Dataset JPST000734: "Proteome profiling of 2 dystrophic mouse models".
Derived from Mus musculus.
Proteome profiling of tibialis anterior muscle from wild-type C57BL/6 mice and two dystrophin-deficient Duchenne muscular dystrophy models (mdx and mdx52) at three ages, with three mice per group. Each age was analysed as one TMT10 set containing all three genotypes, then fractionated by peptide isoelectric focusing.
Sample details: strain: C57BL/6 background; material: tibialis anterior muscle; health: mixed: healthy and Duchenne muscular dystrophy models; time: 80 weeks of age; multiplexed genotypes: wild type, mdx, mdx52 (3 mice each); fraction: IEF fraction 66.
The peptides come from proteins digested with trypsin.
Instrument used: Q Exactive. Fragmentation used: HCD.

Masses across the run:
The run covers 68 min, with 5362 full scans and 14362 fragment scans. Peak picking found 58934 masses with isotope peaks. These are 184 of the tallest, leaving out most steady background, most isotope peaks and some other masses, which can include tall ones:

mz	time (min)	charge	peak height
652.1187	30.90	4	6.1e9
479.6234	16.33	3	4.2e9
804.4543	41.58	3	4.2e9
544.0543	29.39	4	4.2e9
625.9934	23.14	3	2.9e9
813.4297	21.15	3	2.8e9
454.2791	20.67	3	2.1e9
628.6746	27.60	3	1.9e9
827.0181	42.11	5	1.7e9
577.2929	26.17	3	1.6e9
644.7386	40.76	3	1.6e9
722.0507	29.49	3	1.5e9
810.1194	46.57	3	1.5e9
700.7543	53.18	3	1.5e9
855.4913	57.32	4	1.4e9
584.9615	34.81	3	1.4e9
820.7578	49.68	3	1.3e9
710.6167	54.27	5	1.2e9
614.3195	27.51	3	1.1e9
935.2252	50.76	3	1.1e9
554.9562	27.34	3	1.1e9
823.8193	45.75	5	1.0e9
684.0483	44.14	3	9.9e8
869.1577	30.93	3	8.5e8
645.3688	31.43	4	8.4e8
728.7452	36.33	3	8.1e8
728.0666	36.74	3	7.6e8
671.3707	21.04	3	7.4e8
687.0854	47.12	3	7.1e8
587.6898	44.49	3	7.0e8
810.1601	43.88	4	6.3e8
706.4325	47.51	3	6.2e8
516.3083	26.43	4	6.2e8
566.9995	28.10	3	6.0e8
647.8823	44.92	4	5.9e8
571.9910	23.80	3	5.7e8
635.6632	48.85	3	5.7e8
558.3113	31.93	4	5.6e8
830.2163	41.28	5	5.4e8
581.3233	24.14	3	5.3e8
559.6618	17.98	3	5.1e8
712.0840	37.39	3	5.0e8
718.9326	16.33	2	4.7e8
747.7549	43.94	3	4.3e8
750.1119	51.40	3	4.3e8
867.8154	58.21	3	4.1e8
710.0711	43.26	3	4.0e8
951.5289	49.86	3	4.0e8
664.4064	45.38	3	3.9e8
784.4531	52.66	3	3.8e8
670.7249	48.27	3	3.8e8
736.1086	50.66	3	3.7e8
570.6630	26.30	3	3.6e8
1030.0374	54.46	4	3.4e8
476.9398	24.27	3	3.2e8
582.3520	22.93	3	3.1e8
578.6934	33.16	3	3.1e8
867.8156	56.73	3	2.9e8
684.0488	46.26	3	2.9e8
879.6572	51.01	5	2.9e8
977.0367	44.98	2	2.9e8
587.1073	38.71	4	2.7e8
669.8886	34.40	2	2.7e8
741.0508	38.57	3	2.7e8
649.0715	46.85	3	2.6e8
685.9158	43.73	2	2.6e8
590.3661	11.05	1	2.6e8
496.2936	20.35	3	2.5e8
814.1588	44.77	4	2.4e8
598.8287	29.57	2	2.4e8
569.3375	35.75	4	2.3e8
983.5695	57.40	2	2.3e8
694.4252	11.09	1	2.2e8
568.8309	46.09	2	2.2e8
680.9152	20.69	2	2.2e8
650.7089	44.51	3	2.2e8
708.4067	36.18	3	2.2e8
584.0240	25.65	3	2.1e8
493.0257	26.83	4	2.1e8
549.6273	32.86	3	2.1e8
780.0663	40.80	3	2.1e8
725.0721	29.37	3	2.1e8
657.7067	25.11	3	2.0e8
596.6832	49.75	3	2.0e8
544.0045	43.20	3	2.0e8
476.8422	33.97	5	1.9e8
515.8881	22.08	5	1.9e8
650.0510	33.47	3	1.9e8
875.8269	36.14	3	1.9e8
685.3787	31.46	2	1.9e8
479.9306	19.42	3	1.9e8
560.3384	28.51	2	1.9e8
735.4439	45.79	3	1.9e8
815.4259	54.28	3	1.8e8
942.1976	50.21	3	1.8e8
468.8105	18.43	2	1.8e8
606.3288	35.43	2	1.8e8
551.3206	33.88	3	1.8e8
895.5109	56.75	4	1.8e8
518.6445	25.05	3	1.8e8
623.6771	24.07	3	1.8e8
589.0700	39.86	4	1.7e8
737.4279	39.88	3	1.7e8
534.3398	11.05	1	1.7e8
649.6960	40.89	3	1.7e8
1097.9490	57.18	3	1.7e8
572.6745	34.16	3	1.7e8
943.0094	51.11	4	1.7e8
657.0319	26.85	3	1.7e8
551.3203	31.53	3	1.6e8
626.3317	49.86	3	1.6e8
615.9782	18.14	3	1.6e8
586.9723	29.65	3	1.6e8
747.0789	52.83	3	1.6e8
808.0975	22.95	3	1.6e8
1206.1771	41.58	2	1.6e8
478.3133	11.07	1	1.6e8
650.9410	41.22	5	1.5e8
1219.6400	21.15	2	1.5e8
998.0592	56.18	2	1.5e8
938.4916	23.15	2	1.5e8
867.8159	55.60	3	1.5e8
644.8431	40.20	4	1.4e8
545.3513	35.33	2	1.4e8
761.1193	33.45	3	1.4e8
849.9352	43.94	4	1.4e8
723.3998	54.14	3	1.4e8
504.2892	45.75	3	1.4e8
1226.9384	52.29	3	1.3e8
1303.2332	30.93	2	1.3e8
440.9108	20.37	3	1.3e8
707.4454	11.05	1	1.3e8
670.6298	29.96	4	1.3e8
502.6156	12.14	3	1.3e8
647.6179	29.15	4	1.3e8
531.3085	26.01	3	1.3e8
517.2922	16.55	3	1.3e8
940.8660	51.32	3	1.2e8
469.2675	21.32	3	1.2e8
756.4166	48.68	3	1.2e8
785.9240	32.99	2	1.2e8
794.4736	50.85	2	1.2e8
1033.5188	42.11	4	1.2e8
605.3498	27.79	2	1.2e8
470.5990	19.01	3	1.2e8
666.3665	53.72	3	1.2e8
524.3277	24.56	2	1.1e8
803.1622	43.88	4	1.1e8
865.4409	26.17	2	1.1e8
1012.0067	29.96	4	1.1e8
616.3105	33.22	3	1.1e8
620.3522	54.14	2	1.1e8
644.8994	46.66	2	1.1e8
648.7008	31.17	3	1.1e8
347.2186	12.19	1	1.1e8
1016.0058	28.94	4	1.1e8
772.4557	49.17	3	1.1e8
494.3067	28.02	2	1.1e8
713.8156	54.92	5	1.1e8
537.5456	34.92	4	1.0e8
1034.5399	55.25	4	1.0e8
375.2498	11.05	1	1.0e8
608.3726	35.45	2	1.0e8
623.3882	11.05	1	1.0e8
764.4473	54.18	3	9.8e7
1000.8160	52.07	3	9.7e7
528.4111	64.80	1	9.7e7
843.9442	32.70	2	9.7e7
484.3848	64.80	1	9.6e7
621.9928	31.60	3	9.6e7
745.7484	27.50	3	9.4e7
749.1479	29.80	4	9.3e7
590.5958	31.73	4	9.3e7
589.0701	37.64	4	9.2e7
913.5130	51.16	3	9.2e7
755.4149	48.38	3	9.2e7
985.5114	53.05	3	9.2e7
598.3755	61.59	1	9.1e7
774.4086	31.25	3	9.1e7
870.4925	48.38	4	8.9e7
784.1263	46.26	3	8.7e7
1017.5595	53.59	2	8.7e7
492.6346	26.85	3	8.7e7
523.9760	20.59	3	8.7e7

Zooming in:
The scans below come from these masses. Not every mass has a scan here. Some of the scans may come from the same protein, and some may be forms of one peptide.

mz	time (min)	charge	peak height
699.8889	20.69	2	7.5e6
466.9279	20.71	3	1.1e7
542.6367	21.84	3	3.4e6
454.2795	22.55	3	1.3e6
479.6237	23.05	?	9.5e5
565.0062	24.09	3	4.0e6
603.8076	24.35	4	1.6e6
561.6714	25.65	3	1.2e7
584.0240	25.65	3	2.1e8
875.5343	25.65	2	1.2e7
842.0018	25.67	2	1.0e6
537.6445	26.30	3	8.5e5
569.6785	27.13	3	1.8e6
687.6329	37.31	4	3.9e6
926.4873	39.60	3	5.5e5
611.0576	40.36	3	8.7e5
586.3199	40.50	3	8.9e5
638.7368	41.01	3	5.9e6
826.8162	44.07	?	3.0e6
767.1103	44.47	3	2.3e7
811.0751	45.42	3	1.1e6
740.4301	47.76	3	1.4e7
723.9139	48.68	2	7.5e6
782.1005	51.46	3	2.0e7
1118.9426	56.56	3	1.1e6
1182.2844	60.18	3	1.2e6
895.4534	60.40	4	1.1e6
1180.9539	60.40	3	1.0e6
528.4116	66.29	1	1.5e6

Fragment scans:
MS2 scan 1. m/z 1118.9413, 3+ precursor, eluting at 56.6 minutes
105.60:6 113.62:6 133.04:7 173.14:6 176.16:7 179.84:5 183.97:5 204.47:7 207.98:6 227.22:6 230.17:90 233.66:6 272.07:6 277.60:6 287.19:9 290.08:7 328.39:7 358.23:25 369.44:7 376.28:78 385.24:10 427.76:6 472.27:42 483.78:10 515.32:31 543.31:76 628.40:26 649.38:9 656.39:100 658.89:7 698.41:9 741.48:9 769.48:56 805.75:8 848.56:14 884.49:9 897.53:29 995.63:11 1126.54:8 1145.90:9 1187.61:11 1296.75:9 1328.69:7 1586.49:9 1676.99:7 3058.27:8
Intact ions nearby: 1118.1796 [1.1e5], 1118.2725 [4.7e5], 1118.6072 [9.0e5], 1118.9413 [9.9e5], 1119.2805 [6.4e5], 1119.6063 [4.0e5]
Peaks accounted for: 376.28 y1 +K(+229.16) | 848.56 y3 +K(+229.16)D | 995.63 y4 +F | 884.49 y10(2+) | 287.19 b1 +(+229.16)-G | 358.23 b2 +A | 472.27 b3 +N | 543.31 b4 +A | 656.39 b5 +L | 769.48 b6 +L | 897.53 b7 +Q | 515.32 a4 | 628.40 a5 | 741.48 a6 | 272.07 int(C(+57.02)E-H2O) | 290.08 int(C(+57.02)E) | 133.04 immonium C(cam) | 230.17 cleaved tag
Leading candidate: (+229.16)-GANALLQC(+57.02)EIAGTGPFEVNWFK(+229.16)DK(+229.16) selected as M+2
Probability: 85%
Close rivals: none of these (15%)
Protein: Titin (Ttn, A2ASS6)

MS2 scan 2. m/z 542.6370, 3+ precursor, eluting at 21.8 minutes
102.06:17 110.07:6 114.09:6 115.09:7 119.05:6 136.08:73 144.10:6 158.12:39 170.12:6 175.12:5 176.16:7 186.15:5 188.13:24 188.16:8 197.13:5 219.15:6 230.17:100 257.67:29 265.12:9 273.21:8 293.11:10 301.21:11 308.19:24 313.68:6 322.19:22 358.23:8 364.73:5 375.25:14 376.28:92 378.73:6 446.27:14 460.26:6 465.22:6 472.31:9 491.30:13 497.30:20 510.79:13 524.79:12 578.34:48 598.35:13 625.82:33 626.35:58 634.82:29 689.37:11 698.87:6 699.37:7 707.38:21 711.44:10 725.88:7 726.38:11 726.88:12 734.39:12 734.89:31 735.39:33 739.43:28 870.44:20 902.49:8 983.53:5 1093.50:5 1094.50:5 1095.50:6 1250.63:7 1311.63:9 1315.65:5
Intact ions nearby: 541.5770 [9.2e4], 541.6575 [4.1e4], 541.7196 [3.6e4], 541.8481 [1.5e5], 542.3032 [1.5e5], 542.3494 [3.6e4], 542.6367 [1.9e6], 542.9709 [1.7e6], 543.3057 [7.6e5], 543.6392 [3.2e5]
Peaks accounted for: 376.28 y1 +K(+229.16) | 491.30 y2 +D | 578.34 y3 +S | 707.38 y4 +E | 870.44 y5 +Y | 983.53 y6 +I | 301.21 b1 +(+229.16)-A | 358.23 b2 +G | 257.67 b3(2+) +R | 322.19 b4(2+) +E | 378.73 b5(2+) +I | 460.26 b6(2+) +Y | 524.79 b7(2+) +E | 1250.63 b9 +SD | 625.82 b9(2+) | 689.37 y4-H2O | 497.30 b3-NH3 | 313.68 b4-NH3(2+) | 739.43 b5-NH3 | 902.49 b6-NH3 | 273.21 a1 | 265.12 int(YE-CO) | 293.11 int(YE) | 102.06 immonium E | 136.08 immonium Y | 230.17 cleaved tag
Leading candidate: (+229.16)-AGREIYESDK(+229.16)
Probability: 99%
Close rivals: n/a
Protein: Titin (Ttn, A2ASS6)

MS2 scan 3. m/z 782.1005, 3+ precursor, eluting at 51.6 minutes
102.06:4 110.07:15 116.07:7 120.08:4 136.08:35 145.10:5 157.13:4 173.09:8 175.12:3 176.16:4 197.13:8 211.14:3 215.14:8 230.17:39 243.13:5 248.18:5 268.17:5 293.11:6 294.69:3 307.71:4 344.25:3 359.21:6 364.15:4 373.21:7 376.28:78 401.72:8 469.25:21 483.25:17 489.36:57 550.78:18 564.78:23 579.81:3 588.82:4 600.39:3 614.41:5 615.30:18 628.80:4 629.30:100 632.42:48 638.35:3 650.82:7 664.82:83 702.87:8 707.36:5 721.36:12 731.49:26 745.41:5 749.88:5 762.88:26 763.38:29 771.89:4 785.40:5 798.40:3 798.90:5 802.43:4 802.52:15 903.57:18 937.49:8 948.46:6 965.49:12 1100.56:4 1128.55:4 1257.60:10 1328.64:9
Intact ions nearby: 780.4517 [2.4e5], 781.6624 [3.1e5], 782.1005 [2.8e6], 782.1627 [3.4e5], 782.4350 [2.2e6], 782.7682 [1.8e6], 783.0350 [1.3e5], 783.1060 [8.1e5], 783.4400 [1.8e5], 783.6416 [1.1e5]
Peaks accounted for: 376.28 y1 +K(+229.16) | 489.36 y2 +L | 632.42 y3 +E(+14.02) | 731.49 y4 +V | 802.52 y5 +A | 903.57 y6 +T | 745.41 b4 | 373.21 b4(2+) | 802.43 b5 +G | 401.72 b5(2+) | 965.49 b6 +Y | 483.25 b6(2+) | 1128.55 b7 +Y | 564.78 b7(2+) | 1257.60 b8 +E | 629.30 b8(2+) | 1328.64 b9 +A | 664.82 b9(2+) | 721.36 b10(2+) +I | 771.89 b11(2+) +T | 614.41 y3-H2O | 307.71 y3-H2O(2+) | 785.40 b5-NH3 | 948.46 b6-NH3 | 762.88 b11-H2O(2+) | 798.40 b12-H2O(2+) | 798.90 b12-NH3(2+) | 937.49 a6 | 1100.56 a7 | 145.10 int(TA-CO) | 173.09 int(TA) | 197.13 int(IT-H2O) | 215.14 int(IT) | 243.13 int(VE(+14.02)) | 293.11 int(YE) | 364.15 int(YEA) | 102.06 immonium E | 136.08 immonium Y | 230.17 cleaved tag | 763.38 b11-H2O(2+) 13C
Leading candidate: (+229.16)-RTEEGYYEAITAVE(+14.02)LK(+229.16)
Probability: 90%
Close rivals: n/a
Protein: Titin (Ttn, A2ASS6)

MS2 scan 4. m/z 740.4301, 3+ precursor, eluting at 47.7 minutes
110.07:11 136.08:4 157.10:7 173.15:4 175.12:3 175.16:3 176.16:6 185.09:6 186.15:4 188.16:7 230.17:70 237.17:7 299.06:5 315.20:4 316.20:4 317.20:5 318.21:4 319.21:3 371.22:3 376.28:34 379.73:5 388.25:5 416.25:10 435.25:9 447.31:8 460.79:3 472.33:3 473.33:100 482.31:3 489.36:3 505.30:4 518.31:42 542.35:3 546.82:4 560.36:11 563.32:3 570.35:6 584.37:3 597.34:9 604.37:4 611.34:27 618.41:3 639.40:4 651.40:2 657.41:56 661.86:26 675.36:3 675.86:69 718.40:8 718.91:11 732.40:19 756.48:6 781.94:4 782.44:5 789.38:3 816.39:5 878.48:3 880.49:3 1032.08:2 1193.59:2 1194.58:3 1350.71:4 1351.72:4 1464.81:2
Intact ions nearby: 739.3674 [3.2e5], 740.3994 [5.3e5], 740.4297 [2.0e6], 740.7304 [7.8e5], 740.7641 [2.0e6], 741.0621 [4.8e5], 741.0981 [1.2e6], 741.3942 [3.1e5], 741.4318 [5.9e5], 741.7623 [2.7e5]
Peaks accounted for: 376.28 y1 +K(+229.16) | 473.33 y2 +P | 237.17 y2(2+) | 560.36 y3 +S | 657.41 y4 +P | 756.48 y5 +V | 416.25 b1 +(+229.16)-W | 563.32 b2 +F | 460.79 b3(2+) +K(+229.16) | 518.31 b4(2+) +D | 546.82 b5(2+) +G | 611.34 b6(2+) +E | 1350.71 b7 +E | 675.86 b7(2+) | 732.40 b8(2+) +I | 781.94 b9(2+) +V | 542.35 y3-H2O | 639.40 y4-H2O | 388.25 a1 | 157.10 int(PS-CO) | 185.09 int(PS) | 230.17 cleaved tag | 782.44 b9(2+) 13C | 1351.72 b7 13C
Leading candidate: (+229.16)-WFK(+229.16)DGEEIVPSPK(+229.16)
Probability: 99%
Close rivals: n/a
Protein: Titin (Ttn, A2ASS6)

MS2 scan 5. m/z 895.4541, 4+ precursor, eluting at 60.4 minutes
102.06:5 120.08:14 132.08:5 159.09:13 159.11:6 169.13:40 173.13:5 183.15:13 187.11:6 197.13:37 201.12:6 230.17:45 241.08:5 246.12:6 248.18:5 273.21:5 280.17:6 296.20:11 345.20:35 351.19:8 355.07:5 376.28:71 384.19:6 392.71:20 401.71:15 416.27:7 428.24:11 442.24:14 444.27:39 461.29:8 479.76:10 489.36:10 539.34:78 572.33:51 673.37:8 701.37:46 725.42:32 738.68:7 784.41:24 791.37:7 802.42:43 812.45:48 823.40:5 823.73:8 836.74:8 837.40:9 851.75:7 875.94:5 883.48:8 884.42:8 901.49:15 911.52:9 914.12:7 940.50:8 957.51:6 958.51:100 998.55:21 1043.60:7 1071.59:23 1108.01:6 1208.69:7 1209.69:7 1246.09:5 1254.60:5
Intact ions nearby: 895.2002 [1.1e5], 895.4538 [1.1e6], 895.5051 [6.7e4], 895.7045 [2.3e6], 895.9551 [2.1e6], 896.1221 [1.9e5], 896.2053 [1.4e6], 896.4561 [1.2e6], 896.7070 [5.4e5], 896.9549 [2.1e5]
Peaks accounted for: 376.28 y1 +K(+229.16) | 539.34 y2 +Y | 725.42 y3 +W | 812.45 y4 +S | 911.52 y5 +V | 998.55 y6 +S | 1208.69 y8 +PI | 1254.60 y20(2+) | 345.20 b1 +(+229.16)-D | 444.27 b2 +V | 572.33 b3 +Q | 701.37 b4 +E | 802.42 b5 +T | 901.49 b6 +V | 958.51 b7 +G | 1071.59 b8 +L | 1246.09 y20-NH3(2+) | 784.41 b5-H2O | 883.48 b6-H2O | 940.50 b7-H2O | 416.27 a2 | 673.37 a4 | 1043.60 a8 | 159.11 int(VS-CO) | 169.13 int(PV-CO) | 173.13 int(TV-CO) | 187.11 int(VS) | 197.13 int(PV) | 201.12 int(TV) | 296.20 int(PVV) | 102.06 immonium E | 120.08 immonium F | 159.09 immonium W | 230.17 cleaved tag | 1209.69 y8 13C
Leading candidate: (+229.16)-DVQETVGLPVVFEC(+57.02)AVSGSEPISVSWYK(+229.16), carrying a calcium ion in place of two protons (+37.947 Da) at an undetermined site
Probability: 90%
Close rivals: n/a
Protein: Titin (Ttn, A2ASS6)

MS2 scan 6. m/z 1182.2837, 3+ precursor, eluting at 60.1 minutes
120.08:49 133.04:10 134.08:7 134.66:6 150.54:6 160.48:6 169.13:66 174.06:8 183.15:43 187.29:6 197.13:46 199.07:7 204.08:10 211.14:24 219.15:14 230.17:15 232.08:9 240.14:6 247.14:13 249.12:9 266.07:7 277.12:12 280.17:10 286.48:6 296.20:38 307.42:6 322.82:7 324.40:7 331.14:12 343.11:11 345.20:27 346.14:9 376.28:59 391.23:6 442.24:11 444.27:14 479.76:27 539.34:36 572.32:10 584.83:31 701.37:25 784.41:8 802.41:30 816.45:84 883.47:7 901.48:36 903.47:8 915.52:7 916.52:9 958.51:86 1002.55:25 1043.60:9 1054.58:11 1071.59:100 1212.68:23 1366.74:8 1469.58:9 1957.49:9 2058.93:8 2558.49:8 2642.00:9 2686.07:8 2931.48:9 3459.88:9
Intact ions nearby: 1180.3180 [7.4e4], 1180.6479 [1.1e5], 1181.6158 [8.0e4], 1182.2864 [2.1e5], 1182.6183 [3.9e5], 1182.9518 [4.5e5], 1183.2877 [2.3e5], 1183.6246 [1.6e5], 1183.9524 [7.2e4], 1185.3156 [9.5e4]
Relative to scan 5, this peptide measures about 33.96 Da lighter. Shared peaks include scan 5's b3, b4, b5, b6, b7, b8, y1 and y2.
Peaks accounted for: 376.28 y1 +K(+229.16) | 539.34 y2 +Y | 816.45 y4 +SW(+3.99) | 915.52 y5 +V | 1002.55 y6 +S | 1212.68 y8 +PI | 345.20 b1 +(+229.16)-D | 444.27 b2 +V | 572.32 b3 +Q | 701.37 b4 +E | 802.41 b5 +T | 901.48 b6 +V | 958.51 b7 +G | 1071.59 b8 +L | 784.41 b5-H2O | 883.47 b6-H2O | 1043.60 a8 | 169.13 int(PV-CO) | 183.15 int(LP-CO) | 197.13 int(PV) | 204.08 int(C(+57.02)A-CO) | 211.14 int(LP) | 219.15 int(VF-CO) | 232.08 int(C(+57.02)A) | 247.14 int(VF) | 249.12 int(FE-CO) | 277.12 int(FE) | 296.20 int(PVV) | 331.14 int(C(+57.02)AV) | 120.08 immonium F | 133.04 immonium C(cam) | 230.17 cleaved tag
Leading candidate: (+229.16)-DVQETVGLPVVFEC(+57.02)AVSGSEPISVSW(+3.99)YK(+229.16)
Probability: 90%
Close rivals: n/a
Protein: Titin (Ttn, A2ASS6)

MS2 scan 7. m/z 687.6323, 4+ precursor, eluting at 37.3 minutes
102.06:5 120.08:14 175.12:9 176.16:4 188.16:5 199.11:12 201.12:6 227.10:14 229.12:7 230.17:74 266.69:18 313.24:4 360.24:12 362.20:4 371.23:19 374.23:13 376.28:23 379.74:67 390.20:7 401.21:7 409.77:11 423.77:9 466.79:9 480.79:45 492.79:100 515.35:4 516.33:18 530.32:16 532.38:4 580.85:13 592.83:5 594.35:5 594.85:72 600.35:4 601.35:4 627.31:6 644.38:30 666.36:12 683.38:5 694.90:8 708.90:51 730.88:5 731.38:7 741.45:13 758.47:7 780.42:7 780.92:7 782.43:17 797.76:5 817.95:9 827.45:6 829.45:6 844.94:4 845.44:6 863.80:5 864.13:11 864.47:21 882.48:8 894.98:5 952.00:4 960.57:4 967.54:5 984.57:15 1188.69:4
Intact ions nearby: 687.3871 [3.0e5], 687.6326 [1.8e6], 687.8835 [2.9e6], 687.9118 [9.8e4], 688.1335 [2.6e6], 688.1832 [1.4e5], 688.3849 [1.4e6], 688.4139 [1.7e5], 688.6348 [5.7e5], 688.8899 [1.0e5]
Peaks accounted for: 376.28 y1 +K(+229.16) | 532.38 y2 +R | 266.69 y2(2+) | 758.47 y4 +PE | 379.74 y4(2+) | 984.57 y6 +PE | 492.79 y6(2+) | 592.83 y8(2+) +AE | 666.36 y9(2+) +F | 730.88 y10(2+) +E | 780.42 y11(2+) +V | 844.94 y12(2+) +E | 390.20 b1 +(+229.16)-C(+57.02) | 374.23 b2(2+) +K(+229.16) | 423.77 b3(2+) +V | 960.57 b4 +N | 480.79 b4(2+) | 530.32 b5(2+) +V | 1188.69 b6 +E | 594.85 b6(2+) | 644.38 b7(2+) +V | 708.90 b8(2+) +E | 782.43 b9(2+) +F | 817.95 b10(2+) +A | 882.48 b11(2+) +E | 515.35 y2-NH3 | 741.45 y4-NH3 | 371.23 y4-NH3(2+) | 967.54 y6-NH3 | 362.20 a1 | 683.38 prec-NH3(4+) | 199.11 int(EP-CO) | 201.12 int(VE-CO) | 227.10 int(EP) | 229.12 int(VE) | 102.06 immonium E | 120.08 immonium F | 230.17 cleaved tag | 731.38 y10(2+) 13C | 780.92 y11(2+) 13C | 845.44 y12(2+) 13C
Leading candidate: (+229.16)-C(+57.02)K(+229.16)VNVEVEFAEPEPERK(+229.16)
Probability: 99%
Close rivals: n/a
Protein: Titin (Ttn, A2ASS6)

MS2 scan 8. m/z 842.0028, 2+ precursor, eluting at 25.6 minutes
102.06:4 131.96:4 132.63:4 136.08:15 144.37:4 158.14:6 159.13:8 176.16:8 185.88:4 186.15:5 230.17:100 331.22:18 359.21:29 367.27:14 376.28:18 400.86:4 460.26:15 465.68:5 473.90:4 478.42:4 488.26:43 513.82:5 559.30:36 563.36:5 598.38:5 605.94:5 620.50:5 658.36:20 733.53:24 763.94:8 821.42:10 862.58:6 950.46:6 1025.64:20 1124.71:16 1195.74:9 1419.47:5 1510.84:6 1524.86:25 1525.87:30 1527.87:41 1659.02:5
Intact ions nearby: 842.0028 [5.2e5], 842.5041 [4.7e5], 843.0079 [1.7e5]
Peaks accounted for: 376.28 y1 +K(+229.16) | 733.53 y2 +K(+229.16) | 862.58 y3 +E | 1025.64 y4 +Y | 1124.71 y5 +V | 1195.74 y6 +A | 598.38 y6(2+) | 359.21 b1 +(+229.16)-E | 488.26 b2 +E | 559.30 b3 +A | 658.36 b4 +V | 821.42 b5 +Y | 950.46 b6 +E | 331.22 a1 | 460.26 a2 | 102.06 immonium E | 136.08 immonium Y | 230.17 cleaved tag
Leading candidate: (+229.16)-EEAVYEK(+229.16)K(+229.16)
Probability: 99%
Close rivals: n/a
Protein: Titin (Ttn, A2ASS6)

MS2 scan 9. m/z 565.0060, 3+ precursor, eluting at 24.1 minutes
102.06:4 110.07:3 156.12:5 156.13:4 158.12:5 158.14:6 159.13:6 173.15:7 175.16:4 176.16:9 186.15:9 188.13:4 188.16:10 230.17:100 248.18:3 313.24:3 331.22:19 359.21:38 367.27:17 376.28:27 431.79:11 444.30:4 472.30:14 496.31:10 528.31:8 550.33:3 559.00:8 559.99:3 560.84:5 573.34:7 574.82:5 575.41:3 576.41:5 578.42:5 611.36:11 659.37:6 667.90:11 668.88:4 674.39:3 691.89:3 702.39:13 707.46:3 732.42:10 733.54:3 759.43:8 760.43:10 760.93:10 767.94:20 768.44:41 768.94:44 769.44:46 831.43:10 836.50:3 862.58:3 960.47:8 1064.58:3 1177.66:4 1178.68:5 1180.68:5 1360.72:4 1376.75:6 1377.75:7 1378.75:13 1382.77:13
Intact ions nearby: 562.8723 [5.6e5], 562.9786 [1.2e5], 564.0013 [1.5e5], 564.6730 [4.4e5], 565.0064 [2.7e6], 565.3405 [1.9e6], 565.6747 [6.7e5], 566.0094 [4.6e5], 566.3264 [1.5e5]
Peaks accounted for: 376.28 y1 +K(+229.16) | 733.54 y2 +K(+229.16) | 367.27 y2(2+) | 862.58 y3 +E | 431.79 y3(2+) | 496.31 y4(2+) +E | 560.84 y5(2+) +E | 611.36 y6(2+) +T | 667.90 y7(2+) +L | 359.21 b1 +(+229.16)-E | 472.30 b2 +L | 573.34 b3 +T | 702.39 b4 +E | 831.43 b5 +E | 960.47 b6 +E | 659.37 b7(2+) +K(+229.16) | 331.22 a1 | 444.30 a2 | 674.39 a4 | 559.00 prec-H2O(3+) | 102.06 immonium E | 230.17 cleaved tag
Leading candidate: (+229.16)-ELTEEEK(+229.16)K(+229.16)
Probability: 99%
Close rivals: n/a
Protein: Titin (Ttn, A2ASS6)

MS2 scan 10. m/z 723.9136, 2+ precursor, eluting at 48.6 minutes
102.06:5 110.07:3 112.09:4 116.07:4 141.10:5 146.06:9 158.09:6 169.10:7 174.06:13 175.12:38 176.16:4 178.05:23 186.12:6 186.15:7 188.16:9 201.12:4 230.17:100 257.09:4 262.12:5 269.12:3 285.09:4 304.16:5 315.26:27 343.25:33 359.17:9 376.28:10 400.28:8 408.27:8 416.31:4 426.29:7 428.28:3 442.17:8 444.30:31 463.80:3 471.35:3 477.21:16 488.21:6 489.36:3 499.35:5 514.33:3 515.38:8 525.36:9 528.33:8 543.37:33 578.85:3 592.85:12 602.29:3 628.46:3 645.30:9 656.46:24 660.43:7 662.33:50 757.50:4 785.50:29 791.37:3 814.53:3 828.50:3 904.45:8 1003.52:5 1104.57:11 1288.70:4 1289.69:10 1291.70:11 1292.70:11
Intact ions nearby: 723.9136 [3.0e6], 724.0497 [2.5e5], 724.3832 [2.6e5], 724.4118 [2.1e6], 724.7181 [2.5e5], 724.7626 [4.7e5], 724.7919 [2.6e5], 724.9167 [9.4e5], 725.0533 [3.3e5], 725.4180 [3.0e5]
Peaks accounted for: 175.12 y1 +R | 304.16 y2 +E | 662.33 y5 +PAW(+3.99) | 791.37 y6 +E | 904.45 y7 +I | 1003.52 y8 +V | 1104.57 y9 +T | 343.25 b1 +(+229.16)-L | 444.30 b2 +T | 543.37 b3 +V | 656.46 b4 +I | 785.50 b5 +E | 158.09 y1-NH3 | 477.21 y3-NH3 | 645.30 y5-NH3 | 426.29 b2-H2O | 525.36 b3-H2O | 315.26 a1 | 416.31 a2 | 515.38 a3 | 628.46 a4 | 757.50 a5 | 141.10 int(PA-CO) | 169.10 int(PA) | 201.12 int(TV) | 262.12 int(AW(+3.99)) | 359.17 int(PAW(+3.99)) | 488.21 int(EPAW(+3.99)) | 102.06 immonium E | 112.09 immonium R-NH3 | 230.17 cleaved tag
Leading candidate: (+229.16)-LTVIEPAW(+3.99)ER
Probability: 90%
Close rivals: n/a
Protein: Titin (Ttn, A2ASS6)

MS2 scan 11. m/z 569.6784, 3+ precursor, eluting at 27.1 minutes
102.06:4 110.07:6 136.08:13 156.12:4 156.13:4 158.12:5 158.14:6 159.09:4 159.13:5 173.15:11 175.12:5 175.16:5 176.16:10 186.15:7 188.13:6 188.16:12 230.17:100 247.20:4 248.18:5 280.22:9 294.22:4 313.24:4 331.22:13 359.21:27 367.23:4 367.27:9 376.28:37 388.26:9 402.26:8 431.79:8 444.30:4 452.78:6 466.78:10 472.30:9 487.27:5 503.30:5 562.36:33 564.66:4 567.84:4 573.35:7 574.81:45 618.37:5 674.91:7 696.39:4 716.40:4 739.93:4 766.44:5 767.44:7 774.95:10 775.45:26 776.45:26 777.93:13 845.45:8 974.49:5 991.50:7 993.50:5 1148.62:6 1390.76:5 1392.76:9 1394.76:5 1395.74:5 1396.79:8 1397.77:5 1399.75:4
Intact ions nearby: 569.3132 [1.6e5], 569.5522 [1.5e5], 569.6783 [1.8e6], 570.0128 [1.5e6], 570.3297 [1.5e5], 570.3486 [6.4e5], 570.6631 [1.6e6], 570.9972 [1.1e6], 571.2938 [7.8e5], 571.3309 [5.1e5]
Against scan 9, this peptide measures about 14.02 Da heavier. The peaks in common include that scan's b1, b2, b3, y1, y2(2+) and y3(2+). Moved by the same mass, divided by the ion's charge: scan 9's b4 to 716.40, b5 to 845.45, b6 to 974.49, y5(2+) to 567.84, y6(2+) to 618.37.
Peaks accounted for: 376.28 y1 +K(+229.16) | 367.27 y2(2+) +K(+229.16) | 431.79 y3(2+) +E | 567.84 y5(2+) +E(+14.02)E | 618.37 y6(2+) +T | 674.91 y7(2+) +L | 359.21 b1 +(+229.16)-E | 472.30 b2 +L | 573.35 b3 +T | 716.40 b4 +E(+14.02) | 845.45 b5 +E | 974.49 b6 +E | 331.22 a1 | 444.30 a2 | 102.06 immonium E | 230.17 cleaved tag
Leading candidate: (+229.16)-ELTE(+14.02)EEK(+229.16)K(+229.16)
Probability: 80%
Close rivals: (+229.16)-ELTEE(+14.02)EK(+229.16)K(+229.16) (10%)
Protein: Titin (Ttn, A2ASS6)

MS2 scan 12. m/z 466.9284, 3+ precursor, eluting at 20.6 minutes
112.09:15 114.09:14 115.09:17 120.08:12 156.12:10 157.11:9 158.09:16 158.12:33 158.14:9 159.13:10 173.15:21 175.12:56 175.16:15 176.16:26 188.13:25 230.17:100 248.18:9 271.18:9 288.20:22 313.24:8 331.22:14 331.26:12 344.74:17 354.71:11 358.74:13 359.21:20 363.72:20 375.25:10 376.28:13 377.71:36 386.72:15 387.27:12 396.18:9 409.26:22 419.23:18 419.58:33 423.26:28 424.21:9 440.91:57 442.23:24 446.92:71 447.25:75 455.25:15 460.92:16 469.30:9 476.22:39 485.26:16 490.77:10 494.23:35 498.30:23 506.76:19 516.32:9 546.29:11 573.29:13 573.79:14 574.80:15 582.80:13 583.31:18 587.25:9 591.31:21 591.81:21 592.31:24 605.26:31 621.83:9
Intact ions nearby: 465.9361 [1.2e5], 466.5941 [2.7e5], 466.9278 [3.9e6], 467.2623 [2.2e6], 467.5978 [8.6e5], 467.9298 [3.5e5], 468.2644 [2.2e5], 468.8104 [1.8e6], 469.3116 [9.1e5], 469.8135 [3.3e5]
Peaks accounted for: 175.12 y1 +R | 288.20 y2 +I | 387.27 y3 +V | 516.32 y4 +E | 377.71 b2(2+) +(+229.16)-E(+37.95)K(+229.16) | 442.23 b3(2+) +E | 506.76 b4(2+) +E | 157.11 y1-H2O | 158.09 y1-NH3 | 271.18 y2-NH3 | 498.30 y4-H2O | 460.92 prec-H2O(3+) | 112.09 immonium R-NH3 | 230.17 cleaved tag
Leading candidate: (+229.16)-EK(+229.16)EEVIR, carrying a calcium ion in place of two protons (+37.947 Da) at an undetermined site
Probability: 90%
Close rivals: n/a
Protein: Titin (Ttn, A2ASS6)

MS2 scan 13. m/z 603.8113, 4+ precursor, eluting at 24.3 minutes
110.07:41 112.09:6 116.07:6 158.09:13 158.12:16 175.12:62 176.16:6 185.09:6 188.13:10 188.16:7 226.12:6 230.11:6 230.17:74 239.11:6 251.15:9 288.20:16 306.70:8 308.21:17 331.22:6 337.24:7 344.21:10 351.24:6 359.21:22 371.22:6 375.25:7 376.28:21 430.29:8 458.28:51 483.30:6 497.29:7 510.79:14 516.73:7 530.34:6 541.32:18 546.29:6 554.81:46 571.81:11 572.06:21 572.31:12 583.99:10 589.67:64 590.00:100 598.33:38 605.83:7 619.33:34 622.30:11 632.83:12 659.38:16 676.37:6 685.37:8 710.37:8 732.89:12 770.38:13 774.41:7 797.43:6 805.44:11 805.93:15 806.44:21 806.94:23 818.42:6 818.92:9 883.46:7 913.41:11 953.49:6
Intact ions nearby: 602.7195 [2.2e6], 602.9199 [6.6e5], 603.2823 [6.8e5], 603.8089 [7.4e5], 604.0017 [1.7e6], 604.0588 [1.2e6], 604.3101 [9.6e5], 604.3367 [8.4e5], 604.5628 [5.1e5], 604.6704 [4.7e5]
Peaks accounted for: 175.12 y1 +R | 288.20 y2 +I | 546.29 y4 +EQ(+0.98) | 770.38 y6 +SH | 883.46 y7 +I | 359.21 b1 +(+229.16)-E | 458.28 b2 +V | 805.44 b5 +M(+15.99)VT | 158.09 y1-NH3 | 541.32 b3-CH4SO | 331.22 a1 | 430.29 a2 | 110.07 immonium H | 112.09 immonium R-NH3 | 230.17 cleaved tag
Leading candidate: (+229.16)-EVM(+15.99)VTTQEQTHISHEQ(+0.98)IR
Probability: 55%
Close rivals: none of these (45%)
Protein: Titin (Ttn, A2ASS6), if the peptide is right

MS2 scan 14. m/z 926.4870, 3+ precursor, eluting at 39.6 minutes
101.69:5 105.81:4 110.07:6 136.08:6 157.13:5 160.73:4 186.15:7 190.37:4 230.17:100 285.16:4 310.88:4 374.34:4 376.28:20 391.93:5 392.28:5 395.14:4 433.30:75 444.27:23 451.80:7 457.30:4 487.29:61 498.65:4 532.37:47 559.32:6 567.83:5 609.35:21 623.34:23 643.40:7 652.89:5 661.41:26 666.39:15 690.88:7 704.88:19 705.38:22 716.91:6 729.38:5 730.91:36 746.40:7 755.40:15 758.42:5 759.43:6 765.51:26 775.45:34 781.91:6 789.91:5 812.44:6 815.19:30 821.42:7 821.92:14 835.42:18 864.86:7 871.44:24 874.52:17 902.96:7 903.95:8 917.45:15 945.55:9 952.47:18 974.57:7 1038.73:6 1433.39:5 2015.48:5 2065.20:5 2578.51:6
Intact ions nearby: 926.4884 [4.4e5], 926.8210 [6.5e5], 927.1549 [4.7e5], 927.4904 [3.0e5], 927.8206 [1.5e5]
Peaks accounted for: 376.28 y1 +K(+229.16) | 433.30 y2 +G | 532.37 y3 +V | 661.41 y4 +E | 775.45 y5 +N | 874.52 y6 +V | 945.55 y7 +A | 902.96 y14(2+) | 444.27 b2 +(+229.16)-VD | 487.29 b5(2+) +K(+229.16)GD | 559.32 b7(2+) +SG | 623.34 b8(2+) +Q | 704.88 b9(2+) +Y | 755.40 b10(2+) +T | 835.42 b11(2+) +C(+57.02) | 952.47 b13(2+) +YA | 643.40 y4-H2O | 758.42 y5-NH3 | 821.92 y12-H2O(2+) | 746.40 b10-H2O(2+) | 285.16 int(AVN) | 395.14 int(C(+57.02)YA) | 136.08 immonium Y | 230.17 cleaved tag | 705.38 b9(2+) 13C
Leading candidate: (+229.16)-VDK(+229.16)GDSGQYTC(+57.02)YAVNEVGK(+229.16)
Probability: 99%
Close rivals: n/a
Protein: Titin (Ttn, A2ASS6)

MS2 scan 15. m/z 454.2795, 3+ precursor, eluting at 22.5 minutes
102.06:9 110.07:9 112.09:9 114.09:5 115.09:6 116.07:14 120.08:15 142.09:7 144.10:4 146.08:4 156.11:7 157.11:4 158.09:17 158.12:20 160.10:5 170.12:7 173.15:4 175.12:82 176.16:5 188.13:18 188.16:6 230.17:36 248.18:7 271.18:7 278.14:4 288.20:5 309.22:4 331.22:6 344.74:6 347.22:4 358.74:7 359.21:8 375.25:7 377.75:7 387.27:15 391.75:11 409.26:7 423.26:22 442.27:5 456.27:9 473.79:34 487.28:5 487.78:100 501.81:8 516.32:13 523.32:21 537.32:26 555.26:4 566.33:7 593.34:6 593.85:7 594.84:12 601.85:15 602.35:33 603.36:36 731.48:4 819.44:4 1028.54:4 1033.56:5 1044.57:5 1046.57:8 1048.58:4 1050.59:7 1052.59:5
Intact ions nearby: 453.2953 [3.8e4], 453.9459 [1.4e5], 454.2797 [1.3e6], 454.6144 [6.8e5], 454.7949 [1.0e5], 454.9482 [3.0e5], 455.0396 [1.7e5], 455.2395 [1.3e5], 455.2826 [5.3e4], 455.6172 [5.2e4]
Relative to scan 12, this peptide measures about 37.95 Da lighter. The peaks in common include scan 12's y1, y2, y3 and y4. Shifted by that mass, divided by the ion's charge: that scan's b2(2+) to 358.74, b3(2+) to 423.26, b4(2+) to 487.78.
Peaks accounted for: 175.12 y1 +R | 288.20 y2 +I | 387.27 y3 +V | 516.32 y4 +E | 501.81 y6(2+) +K(+229.16)E | 359.21 b1 +(+229.16)-E | 358.74 b2(2+) +K(+229.16) | 423.26 b3(2+) +E | 487.78 b4(2+) +E | 537.32 b5(2+) +V | 157.11 y1-H2O | 158.09 y1-NH3 | 271.18 y2-NH3 | 331.22 a1 | 102.06 immonium E | 112.09 immonium R-NH3 | 230.17 cleaved tag
Leading candidate: (+229.16)-EK(+229.16)EEVIR
Probability: 99%
Close rivals: n/a
Protein: Titin (Ttn, A2ASS6)

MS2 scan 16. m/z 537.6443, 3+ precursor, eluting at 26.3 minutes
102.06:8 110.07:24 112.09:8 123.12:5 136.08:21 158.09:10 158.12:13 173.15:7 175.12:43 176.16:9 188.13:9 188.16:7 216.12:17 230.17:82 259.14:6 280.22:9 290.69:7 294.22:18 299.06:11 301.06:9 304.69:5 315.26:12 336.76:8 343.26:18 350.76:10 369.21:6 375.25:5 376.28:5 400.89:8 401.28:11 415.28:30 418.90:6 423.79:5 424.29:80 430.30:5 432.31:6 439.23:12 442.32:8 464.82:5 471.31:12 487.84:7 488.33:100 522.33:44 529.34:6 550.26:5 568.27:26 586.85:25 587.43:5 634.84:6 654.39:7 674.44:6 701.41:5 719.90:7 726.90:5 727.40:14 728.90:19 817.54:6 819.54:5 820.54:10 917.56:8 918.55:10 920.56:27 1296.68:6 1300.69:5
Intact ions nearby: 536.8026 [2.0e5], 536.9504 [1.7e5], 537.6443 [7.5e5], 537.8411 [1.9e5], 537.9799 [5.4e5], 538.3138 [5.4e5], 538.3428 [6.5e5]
Peaks accounted for: 175.12 y1 +R | 439.23 y3 +YT | 568.27 y4 +E | 634.84 y8(2+) | 343.26 b1 +(+229.16)-I | 442.32 b2 +V | 464.82 b4(2+) +K(+229.16)Q(+0.98) | 522.33 b5(2+) +D | 586.85 b6(2+) +E | 158.09 y1-NH3 | 259.14 y2-NH3 | 550.26 y4-H2O | 315.26 a1 | 701.41 int(VK(+229.16)Q(+0.98)D) | 102.06 immonium E | 112.09 immonium R-NH3 | 136.08 immonium Y | 230.17 cleaved tag
Leading candidate: (+229.16)-IVK(+229.16)Q(+0.98)DEYTR
Probability: 99%
Close rivals: n/a
Protein: Titin (Ttn, A2ASS6)

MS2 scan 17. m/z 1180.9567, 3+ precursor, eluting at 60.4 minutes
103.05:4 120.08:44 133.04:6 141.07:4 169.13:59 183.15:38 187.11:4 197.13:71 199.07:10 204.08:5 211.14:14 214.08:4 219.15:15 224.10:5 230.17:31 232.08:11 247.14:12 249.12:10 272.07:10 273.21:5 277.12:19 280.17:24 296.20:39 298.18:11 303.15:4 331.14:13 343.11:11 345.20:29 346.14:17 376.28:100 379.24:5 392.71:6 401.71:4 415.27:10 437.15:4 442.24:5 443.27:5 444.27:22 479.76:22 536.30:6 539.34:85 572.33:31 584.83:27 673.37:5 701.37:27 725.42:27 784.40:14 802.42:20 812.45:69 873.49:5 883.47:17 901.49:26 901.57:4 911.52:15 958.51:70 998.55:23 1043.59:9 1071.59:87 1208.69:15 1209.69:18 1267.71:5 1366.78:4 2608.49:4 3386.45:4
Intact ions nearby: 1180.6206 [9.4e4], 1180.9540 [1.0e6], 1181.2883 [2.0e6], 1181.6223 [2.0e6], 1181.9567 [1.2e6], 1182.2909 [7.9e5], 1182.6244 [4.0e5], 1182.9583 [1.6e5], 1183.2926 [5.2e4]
Against scan 6, the neutral mass is about 3.98 Da lighter. The peaks in common include scan 6's b3, b4, b5, b6, b7, b8, y1 and y2. Moved by the same mass: that scan's y4 to 812.45, y5 to 911.52, y6 to 998.55, y8 to 1208.69.
Peaks accounted for: 376.28 y1 +K(+229.16) | 539.34 y2 +Y | 725.42 y3 +W | 812.45 y4 +S | 911.52 y5 +V | 998.55 y6 +S | 1208.69 y8 +PI | 345.20 b1 +(+229.16)-D | 444.27 b2 +V | 572.33 b3 +Q | 701.37 b4 +E | 802.42 b5 +T | 901.49 b6 +V | 958.51 b7 +G | 1071.59 b8 +L | 1267.71 b10 +PV | 1366.78 b11 +V | 784.40 b5-H2O | 883.47 b6-H2O | 673.37 a4 | 873.49 a6 | 169.13 int(PV-CO) | 183.15 int(LP-CO) | 187.11 int(VS) | 197.13 int(PV) | 204.08 int(C(+57.02)A-CO) | 211.14 int(LP) | 219.15 int(VF-CO) | 232.08 int(C(+57.02)A) | 247.14 int(VF) | 249.12 int(FE-CO) | 277.12 int(FE) | 280.17 int(PIS-H2O) | 296.20 int(PVV) | 298.18 int(PIS) | 331.14 int(C(+57.02)AV) | 437.15 int(FEC(+57.02)) | 443.27 int(PVVF) | 120.08 immonium F | 133.04 immonium C(cam) | 230.17 cleaved tag | 1209.69 y8 13C
Leading candidate: (+229.16)-DVQETVGLPVVFEC(+57.02)AVSGSEPISVSWYK(+229.16)
Probability: 99%
Close rivals: n/a
Protein: Titin (Ttn, A2ASS6)

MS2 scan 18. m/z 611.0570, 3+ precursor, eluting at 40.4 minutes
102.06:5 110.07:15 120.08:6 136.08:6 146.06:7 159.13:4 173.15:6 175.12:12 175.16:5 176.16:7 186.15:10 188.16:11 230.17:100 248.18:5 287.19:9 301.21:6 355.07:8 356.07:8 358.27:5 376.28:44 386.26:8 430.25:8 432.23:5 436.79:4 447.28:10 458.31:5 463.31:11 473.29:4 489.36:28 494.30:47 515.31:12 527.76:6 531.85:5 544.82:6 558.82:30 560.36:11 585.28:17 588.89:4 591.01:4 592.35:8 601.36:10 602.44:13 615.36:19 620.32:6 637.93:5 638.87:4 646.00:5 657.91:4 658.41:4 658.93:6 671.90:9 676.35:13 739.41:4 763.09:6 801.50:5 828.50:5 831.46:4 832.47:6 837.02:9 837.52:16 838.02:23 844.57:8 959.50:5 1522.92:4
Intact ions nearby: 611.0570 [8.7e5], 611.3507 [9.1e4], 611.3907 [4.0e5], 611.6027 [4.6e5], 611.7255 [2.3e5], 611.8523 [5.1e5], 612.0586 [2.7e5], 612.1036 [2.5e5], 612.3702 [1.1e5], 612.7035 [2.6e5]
Peaks accounted for: 376.28 y1 +K(+229.16) | 489.36 y2 +L | 602.44 y3 +I | 358.27 y4(2+) +I | 844.57 y5 +E | 658.93 y7(2+) +K(+229.16)D | 287.19 b1 +(+229.16)-G | 386.26 b2 +V | 515.31 b3 +E | 436.79 b4(2+) +K(+229.16) | 494.30 b5(2+) +D | 558.82 b6(2+) +E | 615.36 b7(2+) +I | 671.90 b8(2+) +I | 102.06 immonium E | 230.17 cleaved tag
Leading candidate: (+229.16)-GVEK(+229.16)DEIILK(+229.16)
Probability: 99%
Close rivals: n/a
Protein: Titin (Ttn, A2ASS6)

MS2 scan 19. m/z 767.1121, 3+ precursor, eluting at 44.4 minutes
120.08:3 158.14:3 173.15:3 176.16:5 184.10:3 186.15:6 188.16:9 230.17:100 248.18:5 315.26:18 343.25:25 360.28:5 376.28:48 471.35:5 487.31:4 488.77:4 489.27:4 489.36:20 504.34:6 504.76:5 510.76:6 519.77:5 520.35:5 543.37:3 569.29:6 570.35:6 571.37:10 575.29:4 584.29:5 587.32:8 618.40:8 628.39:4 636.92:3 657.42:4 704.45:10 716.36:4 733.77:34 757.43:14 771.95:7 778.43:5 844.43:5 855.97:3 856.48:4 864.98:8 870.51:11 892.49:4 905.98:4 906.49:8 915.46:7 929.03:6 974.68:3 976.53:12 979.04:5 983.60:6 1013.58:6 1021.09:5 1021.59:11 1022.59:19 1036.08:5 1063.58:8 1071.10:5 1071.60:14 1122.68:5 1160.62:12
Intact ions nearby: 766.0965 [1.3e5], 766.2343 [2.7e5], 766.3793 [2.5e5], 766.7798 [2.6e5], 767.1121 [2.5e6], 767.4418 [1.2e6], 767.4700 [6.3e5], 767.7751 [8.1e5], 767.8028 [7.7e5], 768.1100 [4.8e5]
Peaks accounted for: 376.28 y1 +K(+229.16) | 489.36 y2 +I | 618.40 y3 +E | 778.43 y4 +C(+57.02) | 976.53 y6 +PT | 488.77 y6(2+) | 1160.62 y8 +PS | 771.95 y11(2+) +LLR | 864.98 y13(2+) +GE | 979.04 y14(2+) +K(+100.02) | 343.25 b1 +(+229.16)-L | 571.37 b2 +K(+100.02) | 628.39 b3 +G | 757.43 b4 +E | 870.51 b5 +L | 983.60 b6 +L | 570.35 b7(2+) +R | 905.98 b13(2+) | 471.35 y2-H2O | 855.97 y13-H2O(2+) | 1122.68 b7-NH3 | 315.26 a1 | 543.37 a2 | 230.17 cleaved tag | 489.27 y6(2+) 13C | 856.48 y13-H2O(2+) 13C
Leading candidate: (+229.16)-LK(+100.02)GELLRPSPTC(+57.02)EIK(+229.16)
Probability: 90%
Close rivals: n/a
Protein: Titin (Ttn, A2ASS6)

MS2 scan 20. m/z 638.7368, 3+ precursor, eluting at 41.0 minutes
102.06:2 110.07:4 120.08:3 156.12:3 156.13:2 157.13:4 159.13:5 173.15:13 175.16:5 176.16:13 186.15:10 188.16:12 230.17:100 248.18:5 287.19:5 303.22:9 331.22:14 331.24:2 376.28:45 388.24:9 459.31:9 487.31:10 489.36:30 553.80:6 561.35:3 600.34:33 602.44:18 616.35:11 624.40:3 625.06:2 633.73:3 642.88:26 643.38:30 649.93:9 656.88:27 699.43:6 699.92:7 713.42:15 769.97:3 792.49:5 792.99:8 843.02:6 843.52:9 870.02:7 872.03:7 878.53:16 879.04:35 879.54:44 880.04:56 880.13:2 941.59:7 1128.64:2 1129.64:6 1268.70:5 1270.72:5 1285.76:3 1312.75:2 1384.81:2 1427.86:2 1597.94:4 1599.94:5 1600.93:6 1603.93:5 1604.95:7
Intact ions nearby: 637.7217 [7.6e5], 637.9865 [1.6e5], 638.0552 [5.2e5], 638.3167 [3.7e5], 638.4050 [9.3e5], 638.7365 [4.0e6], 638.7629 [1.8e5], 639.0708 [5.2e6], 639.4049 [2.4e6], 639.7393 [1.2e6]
Against scan 18, the neutral mass is about 83.04 Da heavier. Recurring here: that scan's y1, y2 and y3. Moved by the same mass, divided by the ion's charge: that scan's b6(2+) to 600.34 (b7(2+) here), b7(2+) to 656.88 (b8(2+) here), b8(2+) to 713.42 (b9(2+) here).
Peaks accounted for: 376.28 y1 +K(+229.16) | 489.36 y2 +L | 602.44 y3 +I | 941.59 y6 +D(-18.01)EI | 649.93 y7(2+) +K(+229.16) | 792.49 y10(2+) +GVE | 331.22 b1 +(+229.16)-T | 388.24 b2 +G | 487.31 b3 +V | 616.35 b4 +E | 600.34 b7(2+) +K(+229.16)D(-18.01)E | 1312.75 b8 +I | 656.88 b8(2+) | 713.42 b9(2+) +I | 769.97 b10(2+) +L | 303.22 a1 | 459.31 a3 | 102.06 immonium E | 230.17 cleaved tag | 792.99 y10(2+) 13C
Leading candidate: (+229.16)-TGVEK(+229.16)D(-18.01)EIILK(+229.16)
Probability: 75%
Close rivals: (+229.16)-TGVEK(+229.16)DE(-18.01)IILK(+229.16) (10%)
Protein: Titin (Ttn, A2ASS6)

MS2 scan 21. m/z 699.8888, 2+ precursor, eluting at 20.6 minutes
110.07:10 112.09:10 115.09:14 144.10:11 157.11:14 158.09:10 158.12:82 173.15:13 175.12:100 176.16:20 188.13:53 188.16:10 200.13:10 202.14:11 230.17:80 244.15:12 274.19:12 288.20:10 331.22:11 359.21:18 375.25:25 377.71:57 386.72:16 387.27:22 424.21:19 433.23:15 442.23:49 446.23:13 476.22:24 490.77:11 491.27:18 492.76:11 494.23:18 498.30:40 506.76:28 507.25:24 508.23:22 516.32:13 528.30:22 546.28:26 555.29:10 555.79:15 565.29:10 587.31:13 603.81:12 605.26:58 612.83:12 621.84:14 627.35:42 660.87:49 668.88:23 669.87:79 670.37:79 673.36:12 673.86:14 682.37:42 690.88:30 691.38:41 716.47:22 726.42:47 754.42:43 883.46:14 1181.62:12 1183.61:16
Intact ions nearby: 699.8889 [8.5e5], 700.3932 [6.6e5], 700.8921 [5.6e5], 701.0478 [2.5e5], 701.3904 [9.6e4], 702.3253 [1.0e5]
The same neutral mass as scan 12, in a different charge state and at about the same time. Shared peaks include that scan's b4(2+), y1, y2, y3 and y4.
Peaks accounted for: 175.12 y1 +R | 288.20 y2 +I | 387.27 y3 +V | 516.32 y4 +E | 754.42 b2 +(+229.16)-E(+37.95)K(+229.16) | 883.46 b3 +E | 506.76 b4(2+) +E | 612.83 b6(2+) +VI | 157.11 y1-H2O | 158.09 y1-NH3 | 498.30 y4-H2O | 627.35 y5-H2O | 726.42 a2 | 690.88 prec-H2O(2+) | 112.09 immonium R-NH3 | 230.17 cleaved tag | 691.38 prec-H2O(2+) 13C
Leading candidate: (+229.16)-EK(+229.16)EEVIR with a calcium ion in place of two protons (+37.947 Da); the site is not settled
Probability: 90%
Close rivals: n/a
Protein: Titin (Ttn, A2ASS6)

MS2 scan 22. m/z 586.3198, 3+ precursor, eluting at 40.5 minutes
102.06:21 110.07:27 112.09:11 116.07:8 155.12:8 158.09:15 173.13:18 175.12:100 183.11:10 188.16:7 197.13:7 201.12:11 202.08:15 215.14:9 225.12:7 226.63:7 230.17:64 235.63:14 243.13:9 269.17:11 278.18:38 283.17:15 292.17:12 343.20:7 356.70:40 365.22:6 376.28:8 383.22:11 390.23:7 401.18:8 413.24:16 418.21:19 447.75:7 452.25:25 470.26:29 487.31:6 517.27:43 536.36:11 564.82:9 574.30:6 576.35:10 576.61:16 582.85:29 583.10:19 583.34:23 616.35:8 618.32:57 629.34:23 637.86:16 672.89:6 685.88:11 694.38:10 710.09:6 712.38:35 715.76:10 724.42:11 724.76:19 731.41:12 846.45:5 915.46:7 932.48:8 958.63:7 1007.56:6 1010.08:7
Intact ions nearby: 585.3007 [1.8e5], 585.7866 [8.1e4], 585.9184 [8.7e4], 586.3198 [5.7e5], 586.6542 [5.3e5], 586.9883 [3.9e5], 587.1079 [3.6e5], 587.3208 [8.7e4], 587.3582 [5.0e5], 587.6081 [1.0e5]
Peaks accounted for: 175.12 y1 +R | 418.21 y3 +QD | 517.27 y4 +V | 618.32 y5 +T | 731.41 y6 +L | 932.48 y8 +SN | 383.22 b1 +(+229.16)-H(+15.99) | 470.26 b2 +S | 235.63 b2(2+) | 583.34 b3 +L | 292.17 b3(2+) | 712.38 b4 +E | 356.70 b4(2+) | 413.24 b5(2+) +L | 158.09 y1-NH3 | 401.18 y3-NH3 | 915.46 y8-NH3 | 452.25 b2-H2O | 226.63 b2-H2O(2+) | 283.17 b3-H2O(2+) | 694.38 b4-H2O | 447.75 b6-H2O(2+) | 173.13 int(SL-CO) | 183.11 int(SL-H2O) | 197.13 int(LT-H2O) | 201.12 int(SL) | 202.08 int(SN) | 215.14 int(LT) | 225.12 int(LE-H2O) | 243.13 int(LE) | 102.06 immonium E | 110.07 immonium H | 112.09 immonium R-NH3 | 230.17 cleaved tag
Leading candidate: (+229.16)-H(+15.99)SLELSNLTVQDR
Probability: 90%
Close rivals: n/a
Protein: Titin (Ttn, A2ASS6)

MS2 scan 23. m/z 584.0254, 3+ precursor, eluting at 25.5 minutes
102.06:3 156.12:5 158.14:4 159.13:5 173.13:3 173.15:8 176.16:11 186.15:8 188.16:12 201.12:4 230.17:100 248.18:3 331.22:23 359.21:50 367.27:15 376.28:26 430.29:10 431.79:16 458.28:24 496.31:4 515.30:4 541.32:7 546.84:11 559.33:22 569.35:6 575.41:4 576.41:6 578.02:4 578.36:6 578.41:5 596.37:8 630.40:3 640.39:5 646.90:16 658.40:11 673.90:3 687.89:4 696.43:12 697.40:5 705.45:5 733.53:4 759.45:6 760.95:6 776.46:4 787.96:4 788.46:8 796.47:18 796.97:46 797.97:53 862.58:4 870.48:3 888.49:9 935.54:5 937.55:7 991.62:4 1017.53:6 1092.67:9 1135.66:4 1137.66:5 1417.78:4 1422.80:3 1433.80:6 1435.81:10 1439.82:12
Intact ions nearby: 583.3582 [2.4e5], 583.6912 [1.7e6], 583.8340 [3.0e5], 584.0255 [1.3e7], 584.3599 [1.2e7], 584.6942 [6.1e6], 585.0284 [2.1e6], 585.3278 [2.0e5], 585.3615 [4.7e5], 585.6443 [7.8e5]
Peaks accounted for: 376.28 y1 +K(+229.16) | 733.53 y2 +K(+229.16) | 367.27 y2(2+) | 862.58 y3 +E | 431.79 y3(2+) | 991.62 y4 +E | 496.31 y4(2+) | 1092.67 y5 +T | 546.84 y5(2+) | 596.37 y6(2+) +V | 646.90 y7(2+) +T | 696.43 y8(2+) +V | 359.21 b1 +(+229.16)-E | 458.28 b2 +V | 559.33 b3 +T | 658.40 b4 +V | 759.45 b5 +T | 888.49 b6 +E | 1017.53 b7 +E | 687.89 b8(2+) +K(+229.16) | 541.32 b3-H2O | 640.39 b4-H2O | 870.48 b6-H2O | 331.22 a1 | 430.29 a2 | 630.40 a4 | 578.02 prec-H2O(3+) | 173.13 int(VT-CO) | 201.12 int(VT) | 102.06 immonium E | 230.17 cleaved tag | 578.36 prec-H2O(3+) 13C
Leading candidate: (+229.16)-EVTVTEEK(+229.16)K(+229.16)
Probability: 99%
Close rivals: n/a
Protein: Titin (Ttn, A2ASS6)

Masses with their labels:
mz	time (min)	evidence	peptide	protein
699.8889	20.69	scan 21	(+229.16)-EK(+229.16)EEVIR with a calcium ion in place of two protons (+37.947 Da) (unlocalised)	Ttn
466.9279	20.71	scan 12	(+229.16)-EK(+229.16)EEVIR + a calcium ion in place of two protons (+37.947 Da) (site open)	Ttn
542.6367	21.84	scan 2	(+229.16)-AGREIYESDK(+229.16)	Ttn
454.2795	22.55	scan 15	(+229.16)-EK(+229.16)EEVIR	Ttn
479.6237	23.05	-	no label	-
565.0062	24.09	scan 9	(+229.16)-ELTEEEK(+229.16)K(+229.16)	Ttn
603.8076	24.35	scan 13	(+229.16)-EVM(+15.99)VTTQEQTHISHEQ(+0.98)IR (uncertain)	Ttn, if the peptide is right
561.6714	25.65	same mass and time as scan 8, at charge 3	(+229.16)-EEAVYEK(+229.16)K(+229.16)	Ttn
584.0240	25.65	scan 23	(+229.16)-EVTVTEEK(+229.16)K(+229.16)	Ttn
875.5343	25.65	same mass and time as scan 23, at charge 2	(+229.16)-EVTVTEEK(+229.16)K(+229.16)	Ttn
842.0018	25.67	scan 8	(+229.16)-EEAVYEK(+229.16)K(+229.16)	Ttn
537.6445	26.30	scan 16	(+229.16)-IVK(+229.16)Q(+0.98)DEYTR	Ttn
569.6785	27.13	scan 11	(+229.16)-ELTE(+14.02)EEK(+229.16)K(+229.16) (site uncertain)	Ttn
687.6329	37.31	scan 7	(+229.16)-C(+57.02)K(+229.16)VNVEVEFAEPEPERK(+229.16)	Ttn
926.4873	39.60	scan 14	(+229.16)-VDK(+229.16)GDSGQYTC(+57.02)YAVNEVGK(+229.16)	Ttn
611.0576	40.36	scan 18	(+229.16)-GVEK(+229.16)DEIILK(+229.16)	Ttn
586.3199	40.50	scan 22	(+229.16)-H(+15.99)SLELSNLTVQDR	Ttn
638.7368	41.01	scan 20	(+229.16)-TGVEK(+229.16)D(-18.01)EIILK(+229.16) (site uncertain)	Ttn
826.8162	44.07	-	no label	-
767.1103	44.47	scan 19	(+229.16)-LK(+100.02)GELLRPSPTC(+57.02)EIK(+229.16)	Ttn
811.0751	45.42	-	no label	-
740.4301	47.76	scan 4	(+229.16)-WFK(+229.16)DGEEIVPSPK(+229.16)	Ttn
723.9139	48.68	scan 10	(+229.16)-LTVIEPAW(+3.99)ER	Ttn
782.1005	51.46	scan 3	(+229.16)-RTEEGYYEAITAVE(+14.02)LK(+229.16)	Ttn
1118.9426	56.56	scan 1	(+229.16)-GANALLQC(+57.02)EIAGTGPFEVNWFK(+229.16)DK(+229.16) selected as M+2	Ttn
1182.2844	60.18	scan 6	(+229.16)-DVQETVGLPVVFEC(+57.02)AVSGSEPISVSW(+3.99)YK(+229.16)	Ttn
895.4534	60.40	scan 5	(+229.16)-DVQETVGLPVVFEC(+57.02)AVSGSEPISVSWYK(+229.16), carrying a calcium ion in place of two protons (+37.947 Da) at an undetermined site	Ttn
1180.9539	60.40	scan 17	(+229.16)-DVQETVGLPVVFEC(+57.02)AVSGSEPISVSWYK(+229.16)	Ttn
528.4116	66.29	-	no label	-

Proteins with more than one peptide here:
- Scans 1, 2, 3, 4, 5, 6, 7, 8, 9, 10, 11, 12, 14, 15, 16, 17, 18, 19, 20, 21, 22 and 23: 17 peptides of Titin (Ttn, A2ASS6). These scans cover residues 1649-1665, 2010-2025, 2050-2057, 4380-4389, 4494-4506, 4733-4756, 6534-6540, 8204-8212, 8953-8980, 9103-9121, 9628-9637, 9947-9954, 10592-10600, 13220-13234, 13462-13472 and 13483-13495 of its 35213 residues. Scan 13 may belong here too.